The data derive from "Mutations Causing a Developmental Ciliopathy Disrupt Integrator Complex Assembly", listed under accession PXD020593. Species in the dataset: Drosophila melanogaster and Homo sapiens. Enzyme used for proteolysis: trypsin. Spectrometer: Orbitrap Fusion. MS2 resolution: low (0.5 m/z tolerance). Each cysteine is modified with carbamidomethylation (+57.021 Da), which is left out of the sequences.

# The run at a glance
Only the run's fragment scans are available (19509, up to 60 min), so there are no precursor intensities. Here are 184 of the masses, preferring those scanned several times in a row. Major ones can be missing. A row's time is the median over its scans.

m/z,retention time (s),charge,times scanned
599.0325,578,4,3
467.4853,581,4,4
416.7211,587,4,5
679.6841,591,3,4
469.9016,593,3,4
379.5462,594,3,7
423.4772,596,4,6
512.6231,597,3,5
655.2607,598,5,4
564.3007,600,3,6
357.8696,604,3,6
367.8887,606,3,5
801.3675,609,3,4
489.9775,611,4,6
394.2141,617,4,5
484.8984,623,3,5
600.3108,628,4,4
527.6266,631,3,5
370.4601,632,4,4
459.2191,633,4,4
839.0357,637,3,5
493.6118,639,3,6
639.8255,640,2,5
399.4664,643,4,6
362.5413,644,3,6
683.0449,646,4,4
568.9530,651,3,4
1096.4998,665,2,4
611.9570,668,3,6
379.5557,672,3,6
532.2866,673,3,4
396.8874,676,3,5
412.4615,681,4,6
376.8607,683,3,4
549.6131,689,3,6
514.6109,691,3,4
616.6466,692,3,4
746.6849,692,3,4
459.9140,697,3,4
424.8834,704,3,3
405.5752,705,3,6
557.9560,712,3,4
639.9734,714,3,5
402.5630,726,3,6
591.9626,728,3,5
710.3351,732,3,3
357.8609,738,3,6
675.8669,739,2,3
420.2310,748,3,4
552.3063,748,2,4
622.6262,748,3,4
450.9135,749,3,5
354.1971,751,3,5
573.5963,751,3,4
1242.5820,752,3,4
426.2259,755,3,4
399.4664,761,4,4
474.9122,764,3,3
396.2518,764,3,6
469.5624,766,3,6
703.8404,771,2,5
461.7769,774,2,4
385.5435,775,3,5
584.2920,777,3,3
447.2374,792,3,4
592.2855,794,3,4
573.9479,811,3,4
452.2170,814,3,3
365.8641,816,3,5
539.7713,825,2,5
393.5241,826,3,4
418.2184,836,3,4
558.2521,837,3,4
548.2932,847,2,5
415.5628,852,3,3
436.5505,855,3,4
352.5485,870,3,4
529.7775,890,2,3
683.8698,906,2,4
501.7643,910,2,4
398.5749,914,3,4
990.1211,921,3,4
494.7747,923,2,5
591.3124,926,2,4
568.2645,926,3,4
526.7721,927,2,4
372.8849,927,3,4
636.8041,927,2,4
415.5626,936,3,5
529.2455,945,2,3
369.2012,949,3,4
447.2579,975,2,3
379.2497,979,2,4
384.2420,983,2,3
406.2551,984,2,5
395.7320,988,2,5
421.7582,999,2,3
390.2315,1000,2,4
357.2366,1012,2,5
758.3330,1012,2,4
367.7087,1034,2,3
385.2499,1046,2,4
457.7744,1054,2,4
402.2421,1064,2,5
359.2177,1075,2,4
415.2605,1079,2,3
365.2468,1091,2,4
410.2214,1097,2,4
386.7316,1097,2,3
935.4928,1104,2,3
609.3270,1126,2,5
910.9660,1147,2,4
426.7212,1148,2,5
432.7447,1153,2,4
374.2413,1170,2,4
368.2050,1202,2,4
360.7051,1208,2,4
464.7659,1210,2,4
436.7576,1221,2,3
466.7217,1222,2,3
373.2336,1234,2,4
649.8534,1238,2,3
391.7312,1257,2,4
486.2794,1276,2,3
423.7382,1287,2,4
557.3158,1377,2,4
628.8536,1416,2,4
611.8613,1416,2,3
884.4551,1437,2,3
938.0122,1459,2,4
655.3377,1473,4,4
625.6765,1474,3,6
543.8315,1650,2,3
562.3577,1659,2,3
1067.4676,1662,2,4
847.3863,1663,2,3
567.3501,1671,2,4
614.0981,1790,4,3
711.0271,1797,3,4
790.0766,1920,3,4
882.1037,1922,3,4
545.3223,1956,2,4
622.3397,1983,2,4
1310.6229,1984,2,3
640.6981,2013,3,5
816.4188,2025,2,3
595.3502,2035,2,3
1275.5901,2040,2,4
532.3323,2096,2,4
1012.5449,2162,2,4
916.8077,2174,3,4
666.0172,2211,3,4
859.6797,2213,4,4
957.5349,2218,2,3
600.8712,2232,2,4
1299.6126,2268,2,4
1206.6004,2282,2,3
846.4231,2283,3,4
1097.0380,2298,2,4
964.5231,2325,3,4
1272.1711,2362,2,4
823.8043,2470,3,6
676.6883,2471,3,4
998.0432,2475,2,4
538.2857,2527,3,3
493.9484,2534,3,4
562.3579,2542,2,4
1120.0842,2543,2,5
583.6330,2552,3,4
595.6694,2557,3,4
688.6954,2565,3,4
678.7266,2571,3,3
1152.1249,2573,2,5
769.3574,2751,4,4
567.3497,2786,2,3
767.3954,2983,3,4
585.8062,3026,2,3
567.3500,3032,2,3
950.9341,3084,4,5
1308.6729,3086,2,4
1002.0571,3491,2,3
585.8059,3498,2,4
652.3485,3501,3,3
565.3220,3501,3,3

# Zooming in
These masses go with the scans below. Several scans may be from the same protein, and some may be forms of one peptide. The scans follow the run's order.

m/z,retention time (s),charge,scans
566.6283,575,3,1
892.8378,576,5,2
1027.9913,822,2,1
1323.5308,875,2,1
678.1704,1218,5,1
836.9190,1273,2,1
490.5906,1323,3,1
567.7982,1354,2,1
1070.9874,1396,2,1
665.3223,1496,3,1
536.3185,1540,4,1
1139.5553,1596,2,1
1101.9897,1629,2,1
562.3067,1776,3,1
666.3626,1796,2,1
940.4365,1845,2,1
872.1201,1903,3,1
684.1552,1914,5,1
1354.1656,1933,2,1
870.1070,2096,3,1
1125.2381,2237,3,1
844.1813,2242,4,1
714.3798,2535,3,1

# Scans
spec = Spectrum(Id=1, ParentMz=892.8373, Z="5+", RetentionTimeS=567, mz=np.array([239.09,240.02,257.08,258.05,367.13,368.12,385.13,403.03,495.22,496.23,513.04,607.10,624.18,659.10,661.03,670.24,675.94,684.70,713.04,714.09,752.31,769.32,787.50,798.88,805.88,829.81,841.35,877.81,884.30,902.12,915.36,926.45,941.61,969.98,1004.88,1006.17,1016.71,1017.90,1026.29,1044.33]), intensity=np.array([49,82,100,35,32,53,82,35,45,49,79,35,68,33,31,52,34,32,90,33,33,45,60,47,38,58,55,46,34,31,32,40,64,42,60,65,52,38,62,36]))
Peptide candidates:
1. TNLHLQIHHHHQQQQQQQQQQQQQQQQQQQQQQQK (90%)
Ion assignments: 787.50 y6, 841.35 b20³⁺, 403.03 y3, 915.36 y7

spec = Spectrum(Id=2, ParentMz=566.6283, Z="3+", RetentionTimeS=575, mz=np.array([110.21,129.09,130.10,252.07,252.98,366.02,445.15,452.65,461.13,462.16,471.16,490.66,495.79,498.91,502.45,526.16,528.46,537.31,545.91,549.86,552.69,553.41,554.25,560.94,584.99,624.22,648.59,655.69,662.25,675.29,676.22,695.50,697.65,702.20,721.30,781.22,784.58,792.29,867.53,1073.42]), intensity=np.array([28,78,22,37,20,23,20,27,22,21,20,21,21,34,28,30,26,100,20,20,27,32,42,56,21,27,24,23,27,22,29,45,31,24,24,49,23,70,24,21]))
Peptide candidates:
1. HNTGSKPPSPAAPPPSR (90%)
Ion assignments: 537.31 y11²⁺, 792.29 y8, 560.94 parent-H2O³⁺, 781.22 y16²⁺, 695.50 y7, 252.07 b2, 553.41 y5, 502.45 b10²⁺, 624.22 y6, 1073.42 y11, 445.15 b9-NH3²⁺ or b9-H2O²⁺

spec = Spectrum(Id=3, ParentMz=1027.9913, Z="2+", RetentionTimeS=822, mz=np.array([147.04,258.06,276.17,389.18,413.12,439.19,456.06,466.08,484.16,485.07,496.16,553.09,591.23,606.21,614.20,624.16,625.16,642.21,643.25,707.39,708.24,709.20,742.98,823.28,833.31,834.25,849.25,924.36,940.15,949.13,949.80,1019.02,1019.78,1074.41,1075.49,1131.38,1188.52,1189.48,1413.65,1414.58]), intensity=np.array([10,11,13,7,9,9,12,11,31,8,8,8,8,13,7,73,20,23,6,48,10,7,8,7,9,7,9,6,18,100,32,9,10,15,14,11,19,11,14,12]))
Peptide candidates:
1. GTPSGGGGAPGAGGPGSGGGATTIEK (90%)
Ion assignments: 949.13 y24²⁺, 624.16 b9-H2O, 707.39 y17²⁺, 642.21 b9, 625.16 b9-H2O+i, 1188.52 y14, 1074.41 y12, 1413.65 y17, 276.17 y2, 1414.58 y17+i, 1131.38 y13, 1189.48 y14+i, 258.06 y2-H2O, 147.04 y1, 833.31 y9, 1019.02 parent-H2O²⁺, 849.25 b12-H2O, 439.19 b6-H2O, 742.98 y18²⁺, 496.16 b7-H2O, 553.09 b8-H2O, 591.23 y5, 614.20 a9, 389.18 y3, 924.36 b13, 643.25 b9+i

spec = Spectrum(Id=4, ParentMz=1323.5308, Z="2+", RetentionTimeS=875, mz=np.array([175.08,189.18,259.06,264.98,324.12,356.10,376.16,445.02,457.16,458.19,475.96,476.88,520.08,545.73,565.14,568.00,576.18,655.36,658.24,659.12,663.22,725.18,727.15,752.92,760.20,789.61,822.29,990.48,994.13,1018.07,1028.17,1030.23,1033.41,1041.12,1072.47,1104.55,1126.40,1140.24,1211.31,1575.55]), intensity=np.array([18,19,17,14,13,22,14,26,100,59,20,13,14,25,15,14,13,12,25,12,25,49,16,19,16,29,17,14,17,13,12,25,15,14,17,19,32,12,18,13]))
Peptide candidates:
1. TSEEYDSSATETADEENENSPANR (90%)
Ion assignments: 457.16 y4, 725.18 b6, 658.24 y6, 189.18 b2, 175.08 y1, 1575.55 y14, 659.12 y6+i

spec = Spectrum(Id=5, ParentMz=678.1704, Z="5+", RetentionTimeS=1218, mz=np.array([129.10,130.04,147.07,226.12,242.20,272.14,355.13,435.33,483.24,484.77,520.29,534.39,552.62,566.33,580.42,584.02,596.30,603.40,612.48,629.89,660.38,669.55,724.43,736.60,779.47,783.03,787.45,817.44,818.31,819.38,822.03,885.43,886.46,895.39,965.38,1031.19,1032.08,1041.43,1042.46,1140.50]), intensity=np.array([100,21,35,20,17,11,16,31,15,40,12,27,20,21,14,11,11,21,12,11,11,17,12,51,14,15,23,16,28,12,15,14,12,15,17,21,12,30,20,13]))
Peptide candidates:
1. LKPQEQLTLEPYERDHAVVVGVYRPPPKQ (90%)
Ion assignments: 129.10 y1-H2O, 736.60 y19³⁺, 147.07 y1, 1041.43 y9, 566.33 y5, 1042.46 y9+i, 242.20 b2, 355.13 y3-NH3, 817.44 y21³⁺, 783.03 b20³⁺, 779.47 y20³⁺, 885.43 y7, 1140.50 y10, 724.43 b6, 660.38 b16³⁺, 596.30 b5

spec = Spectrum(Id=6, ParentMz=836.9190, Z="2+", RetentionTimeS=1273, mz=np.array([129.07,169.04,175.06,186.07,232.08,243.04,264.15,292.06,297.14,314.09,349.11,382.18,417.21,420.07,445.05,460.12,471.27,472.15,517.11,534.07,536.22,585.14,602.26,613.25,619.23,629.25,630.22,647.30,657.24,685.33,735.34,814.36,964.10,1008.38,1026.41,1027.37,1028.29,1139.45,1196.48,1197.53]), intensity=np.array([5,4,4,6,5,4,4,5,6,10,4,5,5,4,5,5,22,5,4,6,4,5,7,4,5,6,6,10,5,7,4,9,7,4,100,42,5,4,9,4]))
Peptide candidates:
1. GQQYGIPDETIPAGAR (99%)
Ion assignments: 1026.41 y10, 1027.37 y10+i, 471.27 y5, 647.30 b6, 314.09 b3, 814.36 y8, 1196.48 y12, 685.33 y7, 186.07 b2, 534.07 b5, 297.14 b3-NH3, 629.25 b6-H2O, 460.12 b4-NH3, 619.23 a6, 472.15 y5+i, 169.04 b2-NH3, 1139.45 y11, 1008.38 y10-H2O, 735.34 y14-H2O²⁺, 1197.53 y12+i, 517.11 b5-NH3, 175.06 y1

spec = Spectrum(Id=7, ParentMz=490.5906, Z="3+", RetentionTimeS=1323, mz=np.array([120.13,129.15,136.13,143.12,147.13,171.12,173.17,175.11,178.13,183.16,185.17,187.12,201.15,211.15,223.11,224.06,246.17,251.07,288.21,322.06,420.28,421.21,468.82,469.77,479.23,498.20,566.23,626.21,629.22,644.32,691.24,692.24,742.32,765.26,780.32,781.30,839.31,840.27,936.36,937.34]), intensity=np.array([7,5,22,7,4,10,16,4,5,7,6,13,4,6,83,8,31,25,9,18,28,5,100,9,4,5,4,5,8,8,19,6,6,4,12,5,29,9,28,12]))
Peptide candidates:
1. SYAVIPPLMHDAR (99%)
Ion assignments: 468.82 y8²⁺, 223.11 a2, 246.17 y2, 839.31 y7, 420.28 y7²⁺, 936.36 y8, 251.07 b2, 136.13 Y immonium, 322.06 b3, 937.34 y8+i, 840.27 y7+i, 629.22 y5, 742.32 y6, 498.20 y4, 175.11 y1

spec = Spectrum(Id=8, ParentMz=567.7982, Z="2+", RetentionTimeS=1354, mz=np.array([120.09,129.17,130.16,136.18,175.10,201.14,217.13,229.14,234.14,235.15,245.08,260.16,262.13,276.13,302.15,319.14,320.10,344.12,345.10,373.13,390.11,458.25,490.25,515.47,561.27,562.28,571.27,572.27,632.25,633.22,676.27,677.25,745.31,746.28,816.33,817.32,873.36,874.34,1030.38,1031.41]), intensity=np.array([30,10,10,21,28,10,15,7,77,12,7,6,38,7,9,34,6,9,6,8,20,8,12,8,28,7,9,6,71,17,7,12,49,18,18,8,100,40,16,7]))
Peptide candidates:
1. NFGAIAASLDR (99%)
Ion assignments: 873.36 y9, 234.14 a2, 632.25 y6, 745.31 y7, 874.34 y9+i, 262.13 b2, 319.14 b3, 120.09 F immonium, 561.27 y5, 175.10 y1, 390.11 b4, 746.28 y7+i, 816.33 y8, 633.22 y6+i, 490.25 y4, 302.15 b3-NH3, 373.13 b4-NH3, 817.32 y8+i, 562.28 y5+i, 245.08 b2-NH3

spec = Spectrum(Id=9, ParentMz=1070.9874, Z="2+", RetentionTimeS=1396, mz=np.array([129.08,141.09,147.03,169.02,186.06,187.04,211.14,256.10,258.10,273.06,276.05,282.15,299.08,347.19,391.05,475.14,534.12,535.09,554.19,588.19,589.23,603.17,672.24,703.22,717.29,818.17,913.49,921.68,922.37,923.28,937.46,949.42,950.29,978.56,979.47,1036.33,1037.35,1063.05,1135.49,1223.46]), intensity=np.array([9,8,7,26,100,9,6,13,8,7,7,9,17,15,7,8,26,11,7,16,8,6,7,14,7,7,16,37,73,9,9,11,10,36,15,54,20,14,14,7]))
Peptide candidates:
1. GQLPASYDSSVSMDDLQAEK (99%)
Ion assignments: 186.06 b2, 922.37 y17²⁺, 1036.33 y9, 978.56 y18²⁺, 169.02 b2-NH3, 1037.35 y9+i, 299.08 b3, 588.19 y5, 347.19 y3, 1135.49 y10, 703.22 y6, 949.42 y8, 129.08 y1-H2O, 282.15 b3-NH3, 258.10 y2-H2O, 589.23 y5+i, 475.14 y4, 554.19 b6, 717.29 b7, 147.03 y1, 276.05 y2, 818.17 y7

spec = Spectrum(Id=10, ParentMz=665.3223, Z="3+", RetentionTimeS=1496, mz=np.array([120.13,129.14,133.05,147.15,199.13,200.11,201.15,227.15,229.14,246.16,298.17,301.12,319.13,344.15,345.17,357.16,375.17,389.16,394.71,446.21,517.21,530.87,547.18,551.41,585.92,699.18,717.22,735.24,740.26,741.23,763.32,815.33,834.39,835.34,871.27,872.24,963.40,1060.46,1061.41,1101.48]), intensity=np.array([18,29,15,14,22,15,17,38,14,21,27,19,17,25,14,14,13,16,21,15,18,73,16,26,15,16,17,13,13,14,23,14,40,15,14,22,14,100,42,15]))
Peptide candidates:
1. ASCIDSTAQPEAVFAAEVK (99%)
Ion assignments: 1060.46 y10, 530.87 y10²⁺, 1061.41 y10+i, 834.39 y8, 763.32 y7, 246.16 y2, 301.12 b3-H2O, 517.21 y5, 120.13 F immonium, 319.13 b3, 717.22 b7-H2O, 547.18 b5, 585.92 y11-H2O²⁺, 835.34 y8+i, 446.21 y4, 963.40 y9, 229.14 y2-NH3, 357.16 y3-H2O, 147.15 y1, 735.24 b7, 375.17 y3

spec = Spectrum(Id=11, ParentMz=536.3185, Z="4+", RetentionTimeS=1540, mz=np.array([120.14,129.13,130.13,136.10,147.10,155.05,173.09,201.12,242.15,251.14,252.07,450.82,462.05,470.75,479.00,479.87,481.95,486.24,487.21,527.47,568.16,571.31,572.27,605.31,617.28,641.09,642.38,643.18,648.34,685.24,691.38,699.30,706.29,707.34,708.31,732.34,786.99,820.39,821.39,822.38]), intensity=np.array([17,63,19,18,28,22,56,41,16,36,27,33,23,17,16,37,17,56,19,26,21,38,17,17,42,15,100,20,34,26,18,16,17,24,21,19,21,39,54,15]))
Peptide candidates:
1. AEQIKYENLLQLKPTILK (99%)
Ion assignments: 129.13 y1-H2O, 173.09 a2, 201.12 b2, 571.31 y5, 648.34 y16³⁺, 147.10 y1, 527.47 y9²⁺, 136.10 Y immonium, 691.38 y17³⁺, 572.27 y5+i, 470.75 y12³⁺ or y8²⁺, 699.30 y6, 242.15 y2-H2O, 641.09 y11²⁺

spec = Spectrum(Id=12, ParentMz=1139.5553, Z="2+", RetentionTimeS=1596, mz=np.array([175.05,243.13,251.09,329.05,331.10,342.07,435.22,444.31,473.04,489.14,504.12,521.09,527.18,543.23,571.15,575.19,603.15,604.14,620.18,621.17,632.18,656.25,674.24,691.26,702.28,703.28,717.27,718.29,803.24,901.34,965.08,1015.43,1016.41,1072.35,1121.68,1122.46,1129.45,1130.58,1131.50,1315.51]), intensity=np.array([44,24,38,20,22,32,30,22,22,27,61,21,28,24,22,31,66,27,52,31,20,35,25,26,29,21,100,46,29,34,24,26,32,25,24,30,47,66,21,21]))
Peptide candidates:
1. MFAGNVVTGSGGAGGGGPSPGQFLR (90%)
Ion assignments: 717.27 y6, 1130.58 parent-H2O²⁺, 603.15 b6-NH3, 504.12 b5-NH3, 620.18 b6 or y5, 1129.45 y12, 718.29 y6+i, 175.05 y1, 251.09 a2, 901.34 y8, 435.22 y3, 702.28 b7-NH3, 803.24 b8-NH3, 604.14 b6-NH3+i, 1015.43 y10, 691.26 a7, 1072.35 y11, 965.08 y22²⁺, 521.09 b5

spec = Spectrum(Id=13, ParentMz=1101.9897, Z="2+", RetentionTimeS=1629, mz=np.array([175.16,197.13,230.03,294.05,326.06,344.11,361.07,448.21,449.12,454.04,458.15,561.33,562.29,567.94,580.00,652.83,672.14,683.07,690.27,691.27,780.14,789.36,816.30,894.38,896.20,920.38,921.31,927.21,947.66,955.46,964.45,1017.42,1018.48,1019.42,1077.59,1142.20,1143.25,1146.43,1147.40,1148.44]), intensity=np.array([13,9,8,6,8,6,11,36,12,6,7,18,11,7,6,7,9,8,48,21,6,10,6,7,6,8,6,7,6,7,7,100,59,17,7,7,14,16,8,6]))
Peptide candidates:
1. ELNDNNNDQEPMVELSWR (99%)
Ion assignments: 1017.42 y8, 1018.48 y8+i, 690.27 y5, 448.21 y3, 691.27 y5+i, 561.33 y4, 1146.43 y9, 175.16 y1, 449.12 y3+i, 361.07 y2, 789.36 y6, 672.14 a6, 1147.40 y9+i, 683.07 b6-NH3, 920.38 y7, 344.11 y2-NH3, 454.04 b4-H2O

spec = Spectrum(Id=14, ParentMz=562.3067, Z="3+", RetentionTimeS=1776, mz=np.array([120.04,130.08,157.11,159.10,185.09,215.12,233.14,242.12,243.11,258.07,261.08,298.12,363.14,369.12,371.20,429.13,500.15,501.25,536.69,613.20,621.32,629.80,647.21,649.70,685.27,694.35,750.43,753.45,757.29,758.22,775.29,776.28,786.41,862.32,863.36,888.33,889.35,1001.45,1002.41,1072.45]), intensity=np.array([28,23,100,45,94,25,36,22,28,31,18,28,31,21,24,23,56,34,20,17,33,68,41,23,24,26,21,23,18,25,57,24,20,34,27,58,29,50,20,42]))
Peptide candidates:
1. LALEWALIQFHSEK (99%)
Ion assignments: 157.11 a2, 185.09 b2, 629.80 y10²⁺, 888.33 y7, 775.29 y6, 500.15 y4, 1001.45 y8, 159.10 W immonium, 1072.45 y9, 647.21 y5, 363.14 y3, 258.07 y2-H2O, 889.35 y7+i, 120.04 F immonium, 298.12 b3, 694.35 y11²⁺, 758.22 y6-NH3, 776.28 y6+i, 685.27 y11-H2O²⁺, 536.69 y9²⁺, 1002.41 y8+i, 786.41 y13²⁺, 757.29 y6-H2O, 613.20 b5

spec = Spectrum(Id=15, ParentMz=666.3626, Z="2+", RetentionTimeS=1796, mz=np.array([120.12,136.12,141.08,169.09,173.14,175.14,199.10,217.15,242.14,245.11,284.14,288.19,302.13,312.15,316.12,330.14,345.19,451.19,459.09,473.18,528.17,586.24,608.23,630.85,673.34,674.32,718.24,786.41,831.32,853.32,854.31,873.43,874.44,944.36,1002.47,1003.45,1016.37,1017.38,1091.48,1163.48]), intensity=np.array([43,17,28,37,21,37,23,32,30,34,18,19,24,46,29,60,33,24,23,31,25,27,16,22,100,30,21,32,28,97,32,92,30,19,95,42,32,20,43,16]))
Peptide candidates:
1. (ac)-SSIESLSIQGIR (99%)
Ion assignments: 673.34 y6, 1002.47 y9, 873.43 y8, 330.14 b3, 312.15 b3-H2O, 1003.45 y9+i, 175.14 y1, 345.19 y3, 786.41 y7, 217.15 b2, 473.18 y4, 674.32 y6+i, 874.44 y8+i, 586.24 y5, 528.17 b5-H2O, 302.13 a3, 459.09 b4, 199.10 b2-H2O, 288.19 y2

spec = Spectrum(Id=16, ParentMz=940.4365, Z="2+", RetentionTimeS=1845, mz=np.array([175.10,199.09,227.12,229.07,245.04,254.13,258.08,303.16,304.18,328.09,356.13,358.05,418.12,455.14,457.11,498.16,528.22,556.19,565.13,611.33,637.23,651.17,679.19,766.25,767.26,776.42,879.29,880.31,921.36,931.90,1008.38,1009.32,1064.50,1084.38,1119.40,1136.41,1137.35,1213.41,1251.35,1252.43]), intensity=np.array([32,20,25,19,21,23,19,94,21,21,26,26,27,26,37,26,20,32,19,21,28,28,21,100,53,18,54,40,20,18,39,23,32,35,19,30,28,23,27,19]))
Peptide candidates:
1. GTLDELDQEISNFDQR (99%)
Ion assignments: 766.25 y6, 303.16 y2, 879.29 y7, 767.26 y6+i, 1008.38 y8, 175.10 y1, 1136.41 y9, 418.12 y3, 1251.35 y10, 498.16 b5-H2O, 254.13 b3-H2O, 1009.32 y8+i, 679.19 y5, 611.33 b6-H2O, 1119.40 y9-NH3, 565.13 y4, 1252.43 y10+i

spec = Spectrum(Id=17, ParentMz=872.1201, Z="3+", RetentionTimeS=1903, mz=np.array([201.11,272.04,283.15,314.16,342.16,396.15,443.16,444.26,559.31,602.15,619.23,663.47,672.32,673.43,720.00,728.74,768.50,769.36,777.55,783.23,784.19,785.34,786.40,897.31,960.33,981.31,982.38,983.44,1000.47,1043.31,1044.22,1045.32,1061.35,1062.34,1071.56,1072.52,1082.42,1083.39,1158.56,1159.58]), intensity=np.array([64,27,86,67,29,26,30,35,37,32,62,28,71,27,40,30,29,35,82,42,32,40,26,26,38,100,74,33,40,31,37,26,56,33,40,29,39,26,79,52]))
Peptide candidates:
1. QAHGGPAPEDTPGQLSAQSLIDAIIK (90%)
Ion assignments: 777.55 y15²⁺, 1158.56 y11, 672.32 y6, 619.23 b7, 1061.35 b11, 1159.58 y11+i, 1000.47 y9, 785.34 y7, 1071.56 y10, 1082.42 y21²⁺, 960.33 b10, 559.31 y5, 444.26 y4, 1062.34 b11+i, 602.15 b7-NH3, 728.74 b15²⁺ or y14²⁺, 768.50 y15-H2O²⁺ or y7-NH3, 1072.52 y10+i, 663.47 b14-H2O²⁺, 673.43 y6+i, 786.40 y7+i

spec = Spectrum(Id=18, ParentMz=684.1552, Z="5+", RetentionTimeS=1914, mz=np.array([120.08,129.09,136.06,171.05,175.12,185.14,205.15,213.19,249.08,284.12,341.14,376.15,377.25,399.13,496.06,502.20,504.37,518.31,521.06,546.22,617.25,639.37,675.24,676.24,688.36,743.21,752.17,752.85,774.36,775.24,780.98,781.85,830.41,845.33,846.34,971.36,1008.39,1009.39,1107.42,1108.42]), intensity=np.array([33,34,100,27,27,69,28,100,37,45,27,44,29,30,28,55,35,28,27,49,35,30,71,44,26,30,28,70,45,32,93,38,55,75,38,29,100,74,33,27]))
Peptide candidates:
1. VLYLGAASGTTVSHVSDVVGPEGLVYAVEFSHR (99%)
Ion assignments: 213.19 b2, 1008.39 y8, 136.06 Y immonium, 780.98 y14²⁺, 845.33 y7, 1009.39 y8+i, 675.24 y5, 185.14 a2, 830.41 b17²⁺ or y15²⁺, 546.22 y4 or b5, 774.36 y6, 376.15 b3, 846.34 y7+i, 617.25 b6, 120.08 F immonium, 1107.42 y9, 639.37 y11²⁺, 399.13 y3, 752.17 y13²⁺, 175.12 y1, 1108.42 y9+i, 688.36 b7

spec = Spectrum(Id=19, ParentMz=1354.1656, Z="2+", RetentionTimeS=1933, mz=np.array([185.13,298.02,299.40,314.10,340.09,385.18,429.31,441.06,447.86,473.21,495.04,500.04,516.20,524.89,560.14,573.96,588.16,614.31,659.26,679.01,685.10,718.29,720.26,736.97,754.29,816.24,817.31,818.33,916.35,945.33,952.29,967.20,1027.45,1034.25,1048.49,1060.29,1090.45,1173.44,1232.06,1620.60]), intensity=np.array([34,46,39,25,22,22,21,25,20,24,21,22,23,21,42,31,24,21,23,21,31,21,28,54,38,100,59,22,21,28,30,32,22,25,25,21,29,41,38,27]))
Peptide candidates:
1. LALAETFSSNCGVLALDEPTTNLDR (90%)
Ion assignments: 816.24 y7, 817.31 y7+i, 298.02 b3, 1173.44 y10, 185.13 b2, 945.33 y8, 1034.25 b10, 500.04 y4-NH3, 385.18 y3-H2O, 1060.29 y9, 718.29 a7

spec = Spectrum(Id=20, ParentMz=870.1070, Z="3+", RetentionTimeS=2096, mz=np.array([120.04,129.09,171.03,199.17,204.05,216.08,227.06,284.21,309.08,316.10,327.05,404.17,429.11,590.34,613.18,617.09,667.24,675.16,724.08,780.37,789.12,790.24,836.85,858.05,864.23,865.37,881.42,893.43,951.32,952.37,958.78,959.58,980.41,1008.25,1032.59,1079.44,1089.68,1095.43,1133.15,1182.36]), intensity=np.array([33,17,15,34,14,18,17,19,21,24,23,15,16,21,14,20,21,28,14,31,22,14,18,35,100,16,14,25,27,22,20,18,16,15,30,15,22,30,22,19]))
Peptide candidates:
1. QSQSNFMLIIITHDENFVSSLGK (99%)
Ion assignments: 864.23 parent-H2O³⁺, 199.17 b2-NH3, 120.04 F immonium, 780.37 y14²⁺, 1095.43 y10, 1032.59 y18²⁺, 893.43 y16²⁺, 316.10 a3, 327.05 b3-NH3, 1089.68 y19²⁺, 1133.15 y20²⁺, 590.34 y6, 667.24 y12²⁺, 617.09 y11²⁺, 836.85 y15²⁺, 216.08 b2, 129.09 y1-H2O, 980.41 y9, 404.17 y4, 724.08 y13²⁺, 204.05 y2

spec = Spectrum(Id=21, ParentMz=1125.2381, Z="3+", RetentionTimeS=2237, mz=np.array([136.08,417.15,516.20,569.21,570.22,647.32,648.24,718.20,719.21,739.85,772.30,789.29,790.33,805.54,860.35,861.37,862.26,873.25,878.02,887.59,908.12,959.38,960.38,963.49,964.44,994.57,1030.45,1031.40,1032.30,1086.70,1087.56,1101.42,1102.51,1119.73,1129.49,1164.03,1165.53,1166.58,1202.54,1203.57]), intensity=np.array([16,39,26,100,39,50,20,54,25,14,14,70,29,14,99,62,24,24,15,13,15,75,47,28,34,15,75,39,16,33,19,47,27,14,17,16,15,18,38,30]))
Peptide candidates:
1. ILMPHPQALQYTSEYLTNATAAVAAAMVNQR (90%)
Ion assignments: 860.35 y8, 959.38 y9, 1030.45 y10, 789.29 y7, 861.37 y8+i, 718.20 y6, 647.32 y5, 1101.42 y11, 960.38 y9+i, 1031.40 y10+i, 417.15 y3, 1202.54 y12, 1086.70 b19²⁺, 1203.57 y12+i, 790.33 y7+i, 1102.51 y11+i, 516.20 y4, 719.21 y6+i, 648.24 y5+i, 1129.49 b10, 1164.03 b21-NH3²⁺ or b21-H2O²⁺, 136.08 Y immonium, 878.02 b15-H2O²⁺, 772.30 y7-NH3, 805.54 b14²⁺

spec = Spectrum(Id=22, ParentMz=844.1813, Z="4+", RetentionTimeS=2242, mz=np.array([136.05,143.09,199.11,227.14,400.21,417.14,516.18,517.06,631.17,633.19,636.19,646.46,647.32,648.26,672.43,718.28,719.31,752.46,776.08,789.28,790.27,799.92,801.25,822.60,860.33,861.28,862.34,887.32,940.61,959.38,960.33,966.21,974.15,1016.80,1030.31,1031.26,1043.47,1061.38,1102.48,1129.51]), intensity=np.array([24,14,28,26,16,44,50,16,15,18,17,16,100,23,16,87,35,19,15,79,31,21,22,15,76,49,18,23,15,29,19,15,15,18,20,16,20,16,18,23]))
Same neutral mass as scan 21, at another charge and at about the same time. The peaks in common include that scan's y3, y4, y5, y6, y7, y8, y9 and y10.
Peptide candidates:
1. ILMPHPQALQYTSEYLTNATAAVAAAMVNQR (90%)
Ion assignments: 647.32 y5, 718.28 y6, 789.28 y7, 860.33 y8, 516.18 y4, 861.28 y8+i, 417.14 y3, 719.31 y6+i, 790.27 y7+i, 959.38 y9, 199.11 a2, 227.14 b2, 136.05 Y immonium, 887.32 b15²⁺, 648.26 y5+i, 1129.51 b10, 801.25 y16²⁺, 1030.31 y10, 960.33 y9+i, 517.06 y4+i, 1031.26 y10+i

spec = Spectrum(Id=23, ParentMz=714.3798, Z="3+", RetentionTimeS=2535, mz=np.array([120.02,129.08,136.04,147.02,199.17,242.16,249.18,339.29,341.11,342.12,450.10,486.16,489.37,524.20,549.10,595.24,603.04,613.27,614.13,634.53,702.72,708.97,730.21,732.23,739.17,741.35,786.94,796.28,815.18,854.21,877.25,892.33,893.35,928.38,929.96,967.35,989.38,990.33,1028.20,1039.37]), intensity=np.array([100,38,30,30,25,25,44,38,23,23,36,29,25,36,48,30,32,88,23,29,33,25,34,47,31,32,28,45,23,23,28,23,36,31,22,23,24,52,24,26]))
Peptide candidates: unknown

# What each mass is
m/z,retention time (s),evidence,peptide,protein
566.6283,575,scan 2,HNTGSKPPSPAAPPPSR,Smr
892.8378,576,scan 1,TNLHLQIHHHHQQQQQQQQQQQQQQQQQQQQQQQK,Smr
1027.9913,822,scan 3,GTPSGGGGAPGAGGPGSGGGATTIEK,Smr
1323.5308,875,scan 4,TSEEYDSSATETADEENENSPANR,Smr
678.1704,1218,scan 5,LKPQEQLTLEPYERDHAVVVGVYRPPPKQ,Fib
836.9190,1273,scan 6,GQQYGIPDETIPAGAR,Smr
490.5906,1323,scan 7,SYAVIPPLMHDAR,Smr
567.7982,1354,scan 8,NFGAIAASLDR,Smr
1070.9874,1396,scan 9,GQLPASYDSSVSMDDLQAEK,rad50
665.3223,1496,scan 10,ASCIDSTAQPEAVFAAEVK,Fib
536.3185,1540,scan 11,AEQIKYENLLQLKPTILK,rad50
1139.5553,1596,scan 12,MFAGNVVTGSGGAGGGGPSPGQFLR,Smr
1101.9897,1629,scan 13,ELNDNNNDQEPMVELSWR,Smr
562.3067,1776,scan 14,LALEWALIQFHSEK,rad50
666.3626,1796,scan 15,(ac)-SSIESLSIQGIR,rad50
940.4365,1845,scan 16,GTLDELDQEISNFDQR,rad50
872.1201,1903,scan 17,QAHGGPAPEDTPGQLSAQSLIDAIIK,Smr
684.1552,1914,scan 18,VLYLGAASGTTVSHVSDVVGPEGLVYAVEFSHR,Fib
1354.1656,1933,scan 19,LALAETFSSNCGVLALDEPTTNLDR,rad50
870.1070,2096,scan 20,QSQSNFMLIIITHDENFVSSLGK,rad50
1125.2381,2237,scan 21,ILMPHPQALQYTSEYLTNATAAVAAAMVNQR,Smr
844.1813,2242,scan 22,ILMPHPQALQYTSEYLTNATAAVAAAMVNQR,Smr
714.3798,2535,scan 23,unknown,-

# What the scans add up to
- Scans 1, 2, 3, 4, 6, 7, 8, 12, 13, 17, 21 and 22: 11 peptides of SANT domain protein SMRTER (Smr, Q9U4I2, Drosophila melanogaster). These scans cover residues 81-115, 363-393, 642-659, 830-842, 889-899, 1518-1533, 1757-1780, 2557-2573, 2790-2814, 2837-2862 and 3188-3213 of its 3469 residues.
- Scans 5, 10 and 18: 3 peptides of rRNA 2'-O-methyltransferase fibrillarin (Fib, Q9W1V3, Drosophila melanogaster). These scans cover residues 188-220, 291-309 and 316-344 of its 344 residues.
- Scans 9, 11, 14, 15, 16, 19 and 20: 7 peptides of DNA repair protein RAD50 (rad50, Q9W252, Drosophila melanogaster). These scans cover residues 2-13, 306-321, 728-745, 820-839, 1133-1146, 1222-1246 and 1264-1286 of its 1318 residues.